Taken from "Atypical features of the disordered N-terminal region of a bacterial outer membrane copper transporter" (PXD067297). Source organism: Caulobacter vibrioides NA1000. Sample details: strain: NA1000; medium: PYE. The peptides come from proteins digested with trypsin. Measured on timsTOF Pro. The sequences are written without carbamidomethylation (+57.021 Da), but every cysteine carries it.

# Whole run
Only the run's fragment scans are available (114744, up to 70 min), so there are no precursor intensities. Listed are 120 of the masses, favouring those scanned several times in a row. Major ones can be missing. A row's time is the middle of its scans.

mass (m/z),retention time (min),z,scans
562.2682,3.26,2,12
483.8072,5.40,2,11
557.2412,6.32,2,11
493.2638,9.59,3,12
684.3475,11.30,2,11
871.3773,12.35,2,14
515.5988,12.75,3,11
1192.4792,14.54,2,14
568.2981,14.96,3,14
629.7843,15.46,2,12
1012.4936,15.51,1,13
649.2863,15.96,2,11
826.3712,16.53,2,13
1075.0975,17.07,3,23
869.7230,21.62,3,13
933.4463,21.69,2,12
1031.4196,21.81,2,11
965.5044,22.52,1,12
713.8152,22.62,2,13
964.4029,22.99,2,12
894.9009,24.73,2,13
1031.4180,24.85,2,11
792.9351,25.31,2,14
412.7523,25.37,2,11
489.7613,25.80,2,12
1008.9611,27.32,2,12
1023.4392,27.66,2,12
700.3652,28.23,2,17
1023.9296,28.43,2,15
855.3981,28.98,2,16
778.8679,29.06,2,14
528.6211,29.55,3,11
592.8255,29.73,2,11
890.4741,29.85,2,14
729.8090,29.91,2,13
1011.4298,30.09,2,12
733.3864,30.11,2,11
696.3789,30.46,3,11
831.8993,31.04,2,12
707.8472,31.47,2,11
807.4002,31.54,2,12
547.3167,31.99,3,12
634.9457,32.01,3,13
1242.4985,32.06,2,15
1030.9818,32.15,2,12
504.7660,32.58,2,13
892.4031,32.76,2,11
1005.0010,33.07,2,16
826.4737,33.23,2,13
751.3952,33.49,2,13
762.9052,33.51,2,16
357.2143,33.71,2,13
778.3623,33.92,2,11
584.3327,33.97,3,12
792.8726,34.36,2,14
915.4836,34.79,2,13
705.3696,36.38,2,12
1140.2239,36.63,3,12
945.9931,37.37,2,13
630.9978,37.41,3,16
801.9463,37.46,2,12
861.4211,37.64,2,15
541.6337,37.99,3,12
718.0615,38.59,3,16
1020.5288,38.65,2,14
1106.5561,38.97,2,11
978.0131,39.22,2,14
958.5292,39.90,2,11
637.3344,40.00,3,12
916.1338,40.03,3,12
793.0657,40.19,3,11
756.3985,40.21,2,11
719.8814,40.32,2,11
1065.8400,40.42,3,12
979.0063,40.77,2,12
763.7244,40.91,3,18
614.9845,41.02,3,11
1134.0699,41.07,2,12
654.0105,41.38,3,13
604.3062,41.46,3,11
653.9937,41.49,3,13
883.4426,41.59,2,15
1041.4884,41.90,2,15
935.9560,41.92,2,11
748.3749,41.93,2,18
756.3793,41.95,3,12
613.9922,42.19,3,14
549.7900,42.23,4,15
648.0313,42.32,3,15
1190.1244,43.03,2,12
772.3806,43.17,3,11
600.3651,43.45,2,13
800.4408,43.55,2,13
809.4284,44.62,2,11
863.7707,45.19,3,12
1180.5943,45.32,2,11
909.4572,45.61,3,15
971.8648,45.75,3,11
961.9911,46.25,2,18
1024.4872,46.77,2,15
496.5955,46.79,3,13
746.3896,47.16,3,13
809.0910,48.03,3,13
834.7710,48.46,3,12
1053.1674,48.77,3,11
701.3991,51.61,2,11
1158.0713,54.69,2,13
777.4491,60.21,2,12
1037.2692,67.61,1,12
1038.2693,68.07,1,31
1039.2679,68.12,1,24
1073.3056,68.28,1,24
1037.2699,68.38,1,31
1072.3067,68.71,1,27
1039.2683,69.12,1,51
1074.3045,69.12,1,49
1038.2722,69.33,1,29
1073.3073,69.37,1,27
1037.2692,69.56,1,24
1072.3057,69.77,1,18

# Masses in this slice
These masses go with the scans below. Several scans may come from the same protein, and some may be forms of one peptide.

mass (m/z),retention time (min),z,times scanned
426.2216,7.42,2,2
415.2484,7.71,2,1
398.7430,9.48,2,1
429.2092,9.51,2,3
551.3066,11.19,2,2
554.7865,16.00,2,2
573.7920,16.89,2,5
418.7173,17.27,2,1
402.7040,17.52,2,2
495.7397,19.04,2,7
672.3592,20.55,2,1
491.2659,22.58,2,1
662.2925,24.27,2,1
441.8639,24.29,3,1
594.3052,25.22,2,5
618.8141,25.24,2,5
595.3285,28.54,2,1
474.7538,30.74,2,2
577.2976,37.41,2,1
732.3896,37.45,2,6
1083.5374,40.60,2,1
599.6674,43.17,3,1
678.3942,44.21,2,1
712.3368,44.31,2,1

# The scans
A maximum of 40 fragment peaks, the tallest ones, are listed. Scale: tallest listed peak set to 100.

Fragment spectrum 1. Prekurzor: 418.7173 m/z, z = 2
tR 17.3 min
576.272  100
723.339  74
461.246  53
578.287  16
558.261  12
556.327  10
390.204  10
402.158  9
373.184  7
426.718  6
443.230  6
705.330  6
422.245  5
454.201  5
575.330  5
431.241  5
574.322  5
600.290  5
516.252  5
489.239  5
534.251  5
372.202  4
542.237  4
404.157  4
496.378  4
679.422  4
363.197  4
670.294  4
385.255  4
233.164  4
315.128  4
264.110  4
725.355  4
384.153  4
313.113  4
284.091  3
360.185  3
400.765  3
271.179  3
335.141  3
Top candidate: IFDASGAR
Reliability: 99%
Could also be: -
Protein: Glutamine--fructose-6-phosphate aminotransferase [isomerizing] (glmS, Q9ABV2)
Identified fragments:
| m/z | ion |
|---|---|
| 576.272 | y6 |
| 723.339 | y7 |
| 461.246 | y5 |
| 558.261 | y6-18 |
| 390.204 | y4 |
| 373.184 | y4-17 |
| 443.230 | y5-18 |
| 705.330 | y7-18 |
| 516.252 | b5-18 |
| 534.251 | b5 |
| 372.202 | y4-18 |
| 233.164 | a2 |

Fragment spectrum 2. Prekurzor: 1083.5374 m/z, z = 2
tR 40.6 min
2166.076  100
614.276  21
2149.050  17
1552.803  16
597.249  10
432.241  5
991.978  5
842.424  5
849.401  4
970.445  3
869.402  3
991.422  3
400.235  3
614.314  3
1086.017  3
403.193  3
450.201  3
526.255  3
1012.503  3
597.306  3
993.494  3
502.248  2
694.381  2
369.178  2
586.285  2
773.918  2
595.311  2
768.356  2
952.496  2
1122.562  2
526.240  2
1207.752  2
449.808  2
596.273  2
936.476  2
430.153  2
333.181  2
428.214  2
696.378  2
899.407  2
Top candidate: LAENGEPGTTIAGNFVYVDAK
Reliability: 99%
Could also be: -
Protein: Uncharacterized protein (CCNA_01505, A0A0H3C6S9)
Identified fragments:
| m/z | ion |
|---|---|
| 2166.076 | precursor |
| 614.276 | b6 |
| 1552.803 | y15 |
| 597.249 | b6-17 |
| 432.241 | y4 |
| 970.445 | b10 |
| 869.402 | b9 |
| 1012.503 | y9 |
| 694.381 | y6 |
| 586.285 | a6 |
| 595.311 | y5 |
| 768.356 | b8 |
| 596.273 | b6-18 |
| 333.181 | y3 |
| 428.214 | b4 |

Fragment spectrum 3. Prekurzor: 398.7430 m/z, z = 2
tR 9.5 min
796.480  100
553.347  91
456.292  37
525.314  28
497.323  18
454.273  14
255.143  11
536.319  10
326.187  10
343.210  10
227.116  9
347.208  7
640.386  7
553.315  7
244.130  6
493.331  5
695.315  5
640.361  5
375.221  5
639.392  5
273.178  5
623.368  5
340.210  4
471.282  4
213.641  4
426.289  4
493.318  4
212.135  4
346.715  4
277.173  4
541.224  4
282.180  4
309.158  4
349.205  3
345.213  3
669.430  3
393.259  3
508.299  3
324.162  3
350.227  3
Top candidate: SRPLAPR
Reliability: 98%
Could also be: -
Protein: DNA polymerase III subunit epsilon (dnaQ, A0A0H3C3K6)
Identified fragments:
| m/z | ion |
|---|---|
| 796.480 | precursor |
| 553.347 | y5 |
| 456.292 | y4 |
| 525.314 | b5 |
| 497.323 | a5 |
| 454.273 | b4 |
| 255.143 | y2-17 |
| 536.319 | y5-17 |
| 326.187 | y3-17 |
| 343.210 | y3 |
| 227.116 | b2-17 |
| 346.715 | y6-17^2 |
| 277.173 | y5^2 |
| 282.180 | int(PLA) |
| 324.162 | b3-17 |

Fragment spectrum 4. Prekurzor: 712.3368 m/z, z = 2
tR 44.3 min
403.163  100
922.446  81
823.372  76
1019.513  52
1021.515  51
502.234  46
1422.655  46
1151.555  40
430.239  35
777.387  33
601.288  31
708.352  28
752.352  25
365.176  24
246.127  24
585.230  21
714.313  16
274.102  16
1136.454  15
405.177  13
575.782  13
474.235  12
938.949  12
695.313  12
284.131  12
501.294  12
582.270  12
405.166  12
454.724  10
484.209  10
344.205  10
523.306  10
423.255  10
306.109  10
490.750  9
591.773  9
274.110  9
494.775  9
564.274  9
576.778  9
Top candidate: CIEVVDFMPTGR
Reliability: 99%
Could also be: -
Protein: DNA polymerase III subunit epsilon (dnaQ, A0A0H3C3K6)
Identified fragments:
| m/z | ion |
|---|---|
| 403.163 | b3 |
| 922.446 | y8 |
| 823.372 | y7 |
| 1021.515 | y9 |
| 502.234 | b4 |
| 430.239 | y4 |
| 708.352 | y6 |
| 246.127 | a2 |
| 575.782 | y10^2 |
| 474.235 | a4 |

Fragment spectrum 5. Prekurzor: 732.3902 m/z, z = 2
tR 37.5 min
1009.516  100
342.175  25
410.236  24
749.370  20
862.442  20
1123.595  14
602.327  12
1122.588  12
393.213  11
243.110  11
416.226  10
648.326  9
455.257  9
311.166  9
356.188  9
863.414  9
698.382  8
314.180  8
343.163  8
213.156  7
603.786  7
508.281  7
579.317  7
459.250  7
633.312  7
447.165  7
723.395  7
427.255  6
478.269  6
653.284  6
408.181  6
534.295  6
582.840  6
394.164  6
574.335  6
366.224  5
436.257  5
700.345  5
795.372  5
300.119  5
Top candidate: GGQVIFITDTEGVK
Reliability: 90%
Could also be: -
Protein: Glutamine--fructose-6-phosphate aminotransferase [isomerizing] (glmS, Q9ABV2)
Identified fragments:
| m/z | ion |
|---|---|
| 1009.516 | y9 |
| 342.175 | b4 |
| 749.370 | y7 |
| 862.442 | y8 |
| 1123.595 | y10+i |
| 602.327 | b6 |
| 1122.588 | y10 |
| 243.110 | b3 |
| 648.326 | y6 |
| 455.257 | b5 |
| 698.382 | b7-17 |
| 314.180 | a4 |
| 723.395 | precursor-18^2 |
| 574.335 | a6 |

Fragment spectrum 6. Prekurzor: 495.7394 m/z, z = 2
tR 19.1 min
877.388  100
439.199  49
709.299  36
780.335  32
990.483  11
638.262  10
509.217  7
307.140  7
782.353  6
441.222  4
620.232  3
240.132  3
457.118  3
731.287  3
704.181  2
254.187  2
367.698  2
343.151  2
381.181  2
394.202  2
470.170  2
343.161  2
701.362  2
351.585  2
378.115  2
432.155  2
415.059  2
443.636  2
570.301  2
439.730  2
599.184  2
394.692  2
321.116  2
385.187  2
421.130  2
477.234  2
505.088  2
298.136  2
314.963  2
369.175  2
Top candidate: LPAAEAMCK
Reliability: 99%
Could also be: -
Protein: Large ribosomal subunit protein uL22 (rplV, Q9A8U8)
Identified fragments:
| m/z | ion |
|---|---|
| 877.388 | y8 |
| 439.199 | y8^2 |
| 709.299 | y6 |
| 780.335 | y7 |
| 638.262 | y5 |
| 509.217 | y4 |
| 307.140 | y2 |
| 240.132 | int(PAA) |
| 254.187 | a3 |
| 343.161 | int(AAEA) |
| 369.175 | int(PAAE) |

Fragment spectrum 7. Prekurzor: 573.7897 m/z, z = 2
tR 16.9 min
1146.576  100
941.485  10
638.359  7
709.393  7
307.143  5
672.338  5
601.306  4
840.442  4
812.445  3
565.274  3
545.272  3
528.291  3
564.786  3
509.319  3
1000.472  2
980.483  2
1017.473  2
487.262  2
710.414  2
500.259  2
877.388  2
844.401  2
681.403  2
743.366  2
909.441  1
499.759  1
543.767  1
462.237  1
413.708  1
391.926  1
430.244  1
Top candidate: RLPAAEAMCK
Reliability: 99%
Could also be: -
Protein: Large ribosomal subunit protein uL22 (rplV, Q9A8U8)
Identified fragments:
| m/z | ion |
|---|---|
| 1146.576 | precursor |
| 638.359 | b6 |
| 709.393 | b7 |
| 307.143 | y2 |
| 840.442 | b8 |
| 812.445 | a8 |
| 565.274 | precursor-17^2 |
| 564.786 | precursor-18^2 |
| 509.319 | b5 |
| 1000.472 | b9 |
| 877.388 | y8 |
| 681.403 | a7 |
Likely co-fragmented peptide: FGPTAANGSPAR [z=2] - y5 487.262, b6 545.272, y6 601.306, y7 672.338

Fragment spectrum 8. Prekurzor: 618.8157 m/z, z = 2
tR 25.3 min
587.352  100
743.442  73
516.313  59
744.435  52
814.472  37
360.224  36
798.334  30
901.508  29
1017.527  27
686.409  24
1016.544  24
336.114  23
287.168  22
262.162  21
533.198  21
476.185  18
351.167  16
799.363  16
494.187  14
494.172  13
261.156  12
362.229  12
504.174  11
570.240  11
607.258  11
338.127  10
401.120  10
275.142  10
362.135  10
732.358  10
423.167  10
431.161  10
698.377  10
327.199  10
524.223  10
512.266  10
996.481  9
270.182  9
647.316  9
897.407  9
Top candidate: GYDSAGVAGVVGGK
Reliability: 99%
Could also be: -
Protein: Glutamine--fructose-6-phosphate aminotransferase [isomerizing] (glmS, Q9ABV2)
Identified fragments:
| m/z | ion |
|---|---|
| 587.352 | y7 |
| 743.442 | y9 |
| 516.313 | y6 |
| 814.472 | y10 |
| 360.224 | y4 |
| 901.508 | y11 |
| 686.409 | y8 |
| 1016.544 | y12 |
| 336.114 | b3 |
| 533.198 | b6-18 |
| 476.185 | b5-18 |
| 494.187 | b5 |
| 261.156 | y3 |
| 327.199 | int(VAGV) |

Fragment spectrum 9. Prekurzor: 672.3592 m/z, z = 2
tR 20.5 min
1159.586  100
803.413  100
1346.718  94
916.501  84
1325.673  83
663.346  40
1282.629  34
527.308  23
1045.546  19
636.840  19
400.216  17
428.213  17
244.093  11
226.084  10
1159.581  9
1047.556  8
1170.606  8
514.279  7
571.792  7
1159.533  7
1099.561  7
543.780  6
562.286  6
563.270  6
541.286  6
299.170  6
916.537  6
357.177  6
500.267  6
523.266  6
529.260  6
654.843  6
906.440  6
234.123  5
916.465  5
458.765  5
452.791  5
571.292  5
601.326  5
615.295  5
Top candidate: ALNELEFSHKR
Reliability: 99%
Could also be: -
Protein: Large ribosomal subunit protein uL22 (rplV, Q9A8U8)
Identified fragments:
| m/z | ion |
|---|---|
| 1159.586 | y9 |
| 803.413 | y6 |
| 916.501 | y7 |
| 663.346 | precursor-18^2 |
| 527.308 | y4 |
| 1045.546 | y8 |
| 636.840 | y10^2 |
| 400.216 | a4 |
| 428.213 | b4 |
| 244.093 | int(NE) |
| 226.084 | int(NE-18) |
| 514.279 | y8-18^2 |
| 571.792 | y9-17^2 |
| 299.170 | b3 |
| 357.177 | int(LNE) |
| 523.266 | y8^2 |
| 571.292 | y9-18^2 |

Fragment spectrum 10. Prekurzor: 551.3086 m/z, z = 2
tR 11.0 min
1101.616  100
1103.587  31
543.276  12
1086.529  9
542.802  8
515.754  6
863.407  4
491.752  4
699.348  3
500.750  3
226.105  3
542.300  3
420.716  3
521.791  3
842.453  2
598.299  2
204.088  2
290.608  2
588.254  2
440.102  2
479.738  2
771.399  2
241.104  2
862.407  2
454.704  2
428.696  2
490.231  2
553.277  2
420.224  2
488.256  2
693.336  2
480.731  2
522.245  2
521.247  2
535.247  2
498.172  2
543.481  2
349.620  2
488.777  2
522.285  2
Top candidate: no peptide assigned

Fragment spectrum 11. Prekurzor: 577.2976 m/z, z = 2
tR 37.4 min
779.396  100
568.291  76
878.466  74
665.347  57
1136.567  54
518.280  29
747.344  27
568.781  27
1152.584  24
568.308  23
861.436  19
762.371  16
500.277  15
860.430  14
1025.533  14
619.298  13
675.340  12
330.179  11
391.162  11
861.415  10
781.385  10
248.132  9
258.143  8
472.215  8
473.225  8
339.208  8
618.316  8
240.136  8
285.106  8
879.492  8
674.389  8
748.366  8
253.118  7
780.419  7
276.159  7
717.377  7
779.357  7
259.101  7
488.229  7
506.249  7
Top candidate: QFVNFELEK
Reliability: 99%
Could also be: -
Protein: DNA polymerase III subunit epsilon (dnaQ, A0A0H3C3K6)
Identified fragments:
| m/z | ion |
|---|---|
| 779.396 | y6 |
| 568.291 | precursor-18^2 |
| 878.466 | y7 |
| 665.347 | y5 |
| 518.280 | y4 |
| 747.344 | b6-18 |
| 568.781 | precursor-17^2 |
| 861.436 | y7-17 |
| 762.371 | y6-17 |
| 500.277 | y4-18 |
| 860.430 | b7-18 |
| 1025.533 | y8 |
| 619.298 | b5-17 |
| 391.162 | int(NFE) |
| 861.415 | b7-17 |
| 258.143 | y2-18 |
| 472.215 | b4-17 |
| 618.316 | b5-18 |
| 276.159 | y2 |

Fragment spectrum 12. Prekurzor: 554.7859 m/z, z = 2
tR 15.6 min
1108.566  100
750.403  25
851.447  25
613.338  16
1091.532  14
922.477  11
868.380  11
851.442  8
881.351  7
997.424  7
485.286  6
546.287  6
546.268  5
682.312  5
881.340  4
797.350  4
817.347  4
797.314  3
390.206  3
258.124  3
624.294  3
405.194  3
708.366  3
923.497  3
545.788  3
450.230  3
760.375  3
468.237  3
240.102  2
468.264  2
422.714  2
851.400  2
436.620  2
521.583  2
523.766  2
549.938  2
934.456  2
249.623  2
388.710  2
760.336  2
Top candidate: WATHGAPNVR
Reliability: 99%
Could also be: -
Protein: Glutamine--fructose-6-phosphate aminotransferase [isomerizing] (glmS, Q9ABV2)
Identified fragments:
| m/z | ion |
|---|---|
| 1108.566 | precursor |
| 750.403 | y7 |
| 851.447 | y8 |
| 613.338 | y6 |
| 922.477 | y9 |
| 485.286 | y4 |
| 546.268 | precursor-17^2 |
| 258.124 | b2 |
| 624.294 | b6 |
| 545.788 | precursor-18^2 |
| 468.264 | y4-17 |
| 934.456 | b9 |

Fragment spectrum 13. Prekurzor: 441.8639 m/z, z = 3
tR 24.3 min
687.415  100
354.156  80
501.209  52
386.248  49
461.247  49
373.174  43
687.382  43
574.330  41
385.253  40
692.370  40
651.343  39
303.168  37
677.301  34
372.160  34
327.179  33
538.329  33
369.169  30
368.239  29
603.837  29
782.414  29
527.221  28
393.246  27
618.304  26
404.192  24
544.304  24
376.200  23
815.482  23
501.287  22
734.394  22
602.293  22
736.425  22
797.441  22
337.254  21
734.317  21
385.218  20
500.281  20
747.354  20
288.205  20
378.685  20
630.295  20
Top candidate: SFHEYCDPLR
Reliability: 99%
Could also be: -
Protein: DNA polymerase III subunit epsilon (dnaQ, A0A0H3C3K6)
Identified fragments:
| m/z | ion |
|---|---|
| 354.156 | b3-18 |
| 501.209 | b4 |
| 385.253 | y3 |
| 372.160 | b3 |
| 500.281 | y4 |
| 288.205 | y2 |

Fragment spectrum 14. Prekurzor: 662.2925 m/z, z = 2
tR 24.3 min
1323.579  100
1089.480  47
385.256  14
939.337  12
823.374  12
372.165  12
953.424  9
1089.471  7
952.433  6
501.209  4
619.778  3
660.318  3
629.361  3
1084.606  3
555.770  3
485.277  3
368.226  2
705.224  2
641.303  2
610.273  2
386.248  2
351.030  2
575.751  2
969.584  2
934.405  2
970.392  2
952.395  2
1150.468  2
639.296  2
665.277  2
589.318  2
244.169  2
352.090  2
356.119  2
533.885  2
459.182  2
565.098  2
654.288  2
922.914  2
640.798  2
Same neutral mass as scan 13, in a different charge state and at about the same time. The peaks in common include scan 13's b3, b4 and y3.
Top candidate: SFHEYCDPLR
Reliability: 99%
Could also be: -
Protein: DNA polymerase III subunit epsilon (dnaQ, A0A0H3C3K6)
Identified fragments:
| m/z | ion |
|---|---|
| 1323.579 | precursor |
| 1089.480 | y8 |
| 385.256 | y3 |
| 939.337 | b7 |
| 823.374 | y6 |
| 372.165 | b3 |
| 952.433 | y7 |
| 501.209 | b4 |
| 660.318 | y5 |
| 368.226 | y3-17 |
| 610.273 | y9-17^2 |
| 934.405 | y7-18 |

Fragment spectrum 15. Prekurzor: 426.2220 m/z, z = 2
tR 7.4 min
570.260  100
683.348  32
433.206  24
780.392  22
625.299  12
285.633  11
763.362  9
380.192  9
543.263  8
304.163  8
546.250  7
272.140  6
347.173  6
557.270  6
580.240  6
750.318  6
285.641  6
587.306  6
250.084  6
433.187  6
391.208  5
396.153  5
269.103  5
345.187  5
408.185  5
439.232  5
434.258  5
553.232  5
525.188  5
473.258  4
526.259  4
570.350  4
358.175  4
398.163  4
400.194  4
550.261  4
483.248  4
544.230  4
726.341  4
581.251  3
Top candidate: APIHEER
Reliability: 99%
Could also be: -
Protein: DNA polymerase III subunit epsilon (dnaQ, A0A0H3C3K6)
Identified fragments:
| m/z | ion |
|---|---|
| 570.260 | y4 |
| 683.348 | y5 |
| 433.206 | y3 |
| 780.392 | y6 |
| 285.633 | y4^2 |
| 763.362 | y6-17 |
| 380.192 | int(IHE) |
| 304.163 | y2 |
| 396.153 | int(HEE) |
| 553.232 | y4-17 |

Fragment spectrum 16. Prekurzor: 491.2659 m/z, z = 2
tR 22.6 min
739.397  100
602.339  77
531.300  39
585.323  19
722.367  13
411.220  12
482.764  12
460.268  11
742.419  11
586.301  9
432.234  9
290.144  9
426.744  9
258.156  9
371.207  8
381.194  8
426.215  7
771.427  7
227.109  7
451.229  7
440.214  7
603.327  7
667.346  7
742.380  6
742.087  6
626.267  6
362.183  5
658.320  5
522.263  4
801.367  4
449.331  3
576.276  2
Top candidate: EIHAAWVR
Reliability: 99%
Could also be: -
Protein: DNA polymerase III subunit epsilon (dnaQ, A0A0H3C3K6)
Identified fragments:
| m/z | ion |
|---|---|
| 739.397 | y6 |
| 602.339 | y5 |
| 531.300 | y4 |
| 722.367 | y6-17 |
| 460.268 | y3 |
| 426.744 | y7^2 |
| 451.229 | b4 |
| 362.183 | b3-18 |
| 522.263 | b5 |

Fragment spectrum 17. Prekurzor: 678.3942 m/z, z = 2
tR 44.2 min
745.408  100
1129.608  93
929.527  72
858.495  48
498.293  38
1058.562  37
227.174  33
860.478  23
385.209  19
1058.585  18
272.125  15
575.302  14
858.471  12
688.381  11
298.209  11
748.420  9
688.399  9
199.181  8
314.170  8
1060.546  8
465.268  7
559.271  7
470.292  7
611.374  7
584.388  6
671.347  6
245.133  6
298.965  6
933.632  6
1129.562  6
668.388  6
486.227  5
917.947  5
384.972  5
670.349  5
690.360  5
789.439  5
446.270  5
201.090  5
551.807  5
Top candidate: LIAEAIGLEDAIK
Reliability: 99%
Could also be: -
Protein: Glutamine--fructose-6-phosphate aminotransferase [isomerizing] (glmS, Q9ABV2)
Identified fragments:
| m/z | ion |
|---|---|
| 745.408 | y7 |
| 1129.608 | y11 |
| 929.527 | y9 |
| 858.495 | y8 |
| 498.293 | b5 |
| 1058.562 | y10 |
| 227.174 | b2 |
| 385.209 | int(IAEA) |
| 272.125 | int(AEA) |
| 575.302 | y5 |
| 688.381 | y6 |
| 298.209 | b3 |
| 199.181 | a2 |
| 314.170 | int(IAE) |
| 465.268 | y9^2 |
| 470.292 | a5 |
| 611.374 | b6 |
| 668.388 | b7 |

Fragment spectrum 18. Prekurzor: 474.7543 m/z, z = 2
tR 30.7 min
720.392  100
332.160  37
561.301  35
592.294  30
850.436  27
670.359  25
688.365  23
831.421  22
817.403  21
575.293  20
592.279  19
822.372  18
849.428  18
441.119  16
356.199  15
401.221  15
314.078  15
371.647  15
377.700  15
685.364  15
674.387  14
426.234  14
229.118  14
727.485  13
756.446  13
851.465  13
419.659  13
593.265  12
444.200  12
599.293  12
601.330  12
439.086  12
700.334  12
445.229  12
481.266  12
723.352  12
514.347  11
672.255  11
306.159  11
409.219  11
Top candidate: VEKPFSEI
Reliability: 99%
Could also be: -
Protein: Large ribosomal subunit protein uL22 (rplV, Q9A8U8)
Identified fragments:
| m/z | ion |
|---|---|
| 720.392 | y6 |
| 332.160 | int(PFS) |
| 592.294 | y5 |
| 670.359 | b6-18 |
| 688.365 | b6 |
| 831.421 | y7-18 |
| 817.403 | b7 |
| 849.428 | y7 |
| 229.118 | b2 |
| 601.330 | b5 |

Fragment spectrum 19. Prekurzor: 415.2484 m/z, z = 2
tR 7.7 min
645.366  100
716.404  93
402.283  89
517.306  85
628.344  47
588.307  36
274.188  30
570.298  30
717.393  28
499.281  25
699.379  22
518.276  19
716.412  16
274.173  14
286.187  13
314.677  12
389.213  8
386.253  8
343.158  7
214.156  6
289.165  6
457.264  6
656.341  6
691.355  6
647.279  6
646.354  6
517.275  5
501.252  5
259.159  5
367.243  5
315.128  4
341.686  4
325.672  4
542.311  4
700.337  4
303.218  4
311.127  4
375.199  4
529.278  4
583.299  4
Top candidate: IAQDVRK
Reliability: 99%
Could also be: -
Protein: Large ribosomal subunit protein uL22 (rplV, Q9A8U8)
Identified fragments:
| m/z | ion |
|---|---|
| 645.366 | y5 |
| 716.404 | y6 |
| 402.283 | y3 |
| 517.306 | y4 |
| 628.344 | y5-17 |
| 699.379 | y6-17 |
| 286.187 | y2-17 |
| 314.677 | y5-17^2 |
| 343.158 | int(QDV) |
| 259.159 | y4^2 |
| 315.128 | int(AQD) |
| 303.218 | y2 |

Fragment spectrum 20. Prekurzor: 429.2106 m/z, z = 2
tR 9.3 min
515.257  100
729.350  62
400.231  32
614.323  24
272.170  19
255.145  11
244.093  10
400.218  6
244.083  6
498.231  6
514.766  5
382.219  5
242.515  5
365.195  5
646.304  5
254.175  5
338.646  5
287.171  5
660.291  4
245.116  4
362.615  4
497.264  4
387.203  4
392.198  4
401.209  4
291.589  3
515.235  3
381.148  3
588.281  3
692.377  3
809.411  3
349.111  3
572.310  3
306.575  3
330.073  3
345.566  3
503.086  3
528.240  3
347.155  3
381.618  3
Top candidate: GADVDQPR
Reliability: 99%
Could also be: -
Protein: Glutamine--fructose-6-phosphate aminotransferase [isomerizing] (glmS, Q9ABV2)
Identified fragments:
| m/z | ion |
|---|---|
| 515.257 | y4 |
| 729.350 | y6 |
| 400.231 | y3 |
| 614.323 | y5 |
| 272.170 | y2 |
| 255.145 | y2-17 |
| 244.093 | b3 |
| 498.231 | y4-17 |
| 382.219 | y3-18 |

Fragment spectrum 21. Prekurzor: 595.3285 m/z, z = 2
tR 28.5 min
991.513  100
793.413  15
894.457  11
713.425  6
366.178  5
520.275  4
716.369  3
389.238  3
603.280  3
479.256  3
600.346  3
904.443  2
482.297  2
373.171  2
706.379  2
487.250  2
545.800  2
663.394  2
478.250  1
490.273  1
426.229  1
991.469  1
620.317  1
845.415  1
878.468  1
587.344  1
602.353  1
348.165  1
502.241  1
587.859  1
Top candidate: VVPTSSVMLEK
Reliability: 99%
Could also be: -
Protein: Glutamine--fructose-6-phosphate aminotransferase [isomerizing] (glmS, Q9ABV2)
Identified fragments:
| m/z | ion |
|---|---|
| 991.513 | y9 |
| 793.413 | y7 |
| 894.457 | y8 |
| 520.275 | y4 |
| 389.238 | y3 |
| 603.280 | int(PTSSVM) |
| 373.171 | int(PTSS) |
| 706.379 | y6 |
| 487.250 | y9-18^2 |
| 545.800 | y10^2 |

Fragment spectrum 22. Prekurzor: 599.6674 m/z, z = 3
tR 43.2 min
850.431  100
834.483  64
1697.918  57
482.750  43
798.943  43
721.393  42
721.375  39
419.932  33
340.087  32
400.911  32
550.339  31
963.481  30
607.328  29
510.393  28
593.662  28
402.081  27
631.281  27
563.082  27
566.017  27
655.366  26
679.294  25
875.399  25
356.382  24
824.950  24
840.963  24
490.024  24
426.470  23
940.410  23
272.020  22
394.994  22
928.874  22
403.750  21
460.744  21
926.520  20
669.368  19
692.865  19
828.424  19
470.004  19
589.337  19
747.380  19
Top candidate: VTLVHNGIIENFAELK
Reliability: 99%
Could also be: -
Protein: Glutamine--fructose-6-phosphate aminotransferase [isomerizing] (glmS, Q9ABV2)
Identified fragments:
| m/z | ion |
|---|---|
| 850.431 | y7 |
| 834.483 | b8 |
| 1697.918 | y15 |
| 798.943 | y14^2 |
| 721.393 | b7 |
| 550.339 | b5 |
| 593.662 | precursor-18^3 |
| 840.963 | y15-17^2 |
| 669.368 | b12^2 |
| 692.865 | y12^2 |
| 589.337 | y5-18 |

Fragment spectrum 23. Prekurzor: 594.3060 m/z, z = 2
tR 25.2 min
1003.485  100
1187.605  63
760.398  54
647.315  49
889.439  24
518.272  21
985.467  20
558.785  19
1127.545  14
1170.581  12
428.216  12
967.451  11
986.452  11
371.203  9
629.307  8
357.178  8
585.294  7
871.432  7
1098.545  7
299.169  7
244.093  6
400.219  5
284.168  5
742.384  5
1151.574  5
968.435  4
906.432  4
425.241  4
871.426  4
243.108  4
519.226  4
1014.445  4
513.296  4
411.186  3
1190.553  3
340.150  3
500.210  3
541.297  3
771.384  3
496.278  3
Against scan 9, the neutral mass is about 156.11 Da lighter. Recurring here: that scan's b3 and b4. Shifted by that mass: that scan's y4 to 371.203 (y3 here), y6 to 647.315 (y5 here), y7 to 760.398 (y6 here), y8 to 889.439 (y7 here), y9 to 1003.485 (y8 here).
Top candidate: ALNELEFSHK
Reliability: 99%
Could also be: -
Protein: Large ribosomal subunit protein uL22 (rplV, Q9A8U8)
Identified fragments:
| m/z | ion |
|---|---|
| 1003.485 | y8 |
| 1187.605 | precursor |
| 760.398 | y6 |
| 647.315 | y5 |
| 889.439 | y7 |
| 518.272 | y4 |
| 985.467 | y8-18 |
| 558.785 | y9^2 |
| 428.216 | b4 |
| 986.452 | y8-17 |
| 371.203 | y3 |
| 629.307 | y5-18 |
| 357.178 | int(LNE) |
| 585.294 | precursor-18^2 |
| 871.432 | y7-18 |
| 1098.545 | y9-18 |
| 299.169 | b3 |
| 244.093 | int(NE) |
| 400.219 | a4 |
| 284.168 | y2 |
| 742.384 | y6-18 |
| 411.186 | b4-17 |
| 541.297 | b5 |

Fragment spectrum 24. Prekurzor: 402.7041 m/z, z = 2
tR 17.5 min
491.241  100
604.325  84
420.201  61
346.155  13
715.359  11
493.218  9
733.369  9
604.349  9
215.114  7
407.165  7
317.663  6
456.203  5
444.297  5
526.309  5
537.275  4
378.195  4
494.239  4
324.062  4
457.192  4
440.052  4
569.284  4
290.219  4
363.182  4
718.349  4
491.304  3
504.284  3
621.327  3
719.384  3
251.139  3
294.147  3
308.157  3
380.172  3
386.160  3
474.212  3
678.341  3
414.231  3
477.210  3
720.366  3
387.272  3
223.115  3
Top candidate: AELAGMGR
Reliability: 99%
Could also be: -
Protein: Glutamine--fructose-6-phosphate aminotransferase [isomerizing] (glmS, Q9ABV2)
Identified fragments:
| m/z | ion |
|---|---|
| 491.241 | y5 |
| 604.325 | y6 |
| 420.201 | y4 |
| 346.155 | y3-17 |
| 715.359 | y7-18 |
| 733.369 | y7 |
| 215.114 | y2-17 |
| 363.182 | y3 |
| 474.212 | y5-17 |

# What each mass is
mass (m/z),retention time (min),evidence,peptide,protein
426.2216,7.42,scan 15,APIHEER,dnaQ
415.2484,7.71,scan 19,IAQDVRK,rplV
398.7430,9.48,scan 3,SRPLAPR,dnaQ
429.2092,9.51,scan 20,GADVDQPR,glmS
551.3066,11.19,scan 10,not assigned,-
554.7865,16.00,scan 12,WATHGAPNVR,glmS
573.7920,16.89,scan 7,RLPAAEAMCK,rplV
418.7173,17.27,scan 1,IFDASGAR,glmS
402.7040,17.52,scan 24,AELAGMGR,glmS
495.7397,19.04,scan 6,LPAAEAMCK,rplV
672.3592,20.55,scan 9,ALNELEFSHKR,rplV
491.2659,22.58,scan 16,EIHAAWVR,dnaQ
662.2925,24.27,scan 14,SFHEYCDPLR,dnaQ
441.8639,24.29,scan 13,SFHEYCDPLR,dnaQ
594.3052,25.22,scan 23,ALNELEFSHK,rplV
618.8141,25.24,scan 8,GYDSAGVAGVVGGK,glmS
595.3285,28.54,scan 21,VVPTSSVMLEK,glmS
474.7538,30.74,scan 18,VEKPFSEI,rplV
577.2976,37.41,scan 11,QFVNFELEK,dnaQ
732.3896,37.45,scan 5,GGQVIFITDTEGVK,glmS
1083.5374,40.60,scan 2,LAENGEPGTTIAGNFVYVDAK,Uncharacterized protein (A0A0H3C6S9)
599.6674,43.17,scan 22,VTLVHNGIIENFAELK,glmS
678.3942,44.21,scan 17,LIAEAIGLEDAIK,glmS
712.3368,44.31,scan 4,CIEVVDFMPTGR,dnaQ

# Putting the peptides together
- Scans 1, 5, 8, 12, 17, 20, 21, 22 and 24: 9 peptides of Glutamine--fructose-6-phosphate aminotransferase [isomerizing] (glmS, Q9ABV2). These scans cover residues 28-41, 74-83, 93-116, 221-228, 235-245, 440-452, 537-550 and 590-597 of its 606 residues.
- Scans 3, 4, 11, 13, 14, 15 and 16: 6 peptides of DNA polymerase III subunit epsilon (dnaQ, A0A0H3C3K6). These scans cover residues 27-48, 97-105, 109-115, 198-204 and 211-218 of its 237 residues.
- Scans 6, 7, 9, 18, 19 and 23: 6 peptides of Large ribosomal subunit protein uL22 (rplV, Q9A8U8). These scans cover residues 9-18, 44-61 and 108-115 of its 126 residues.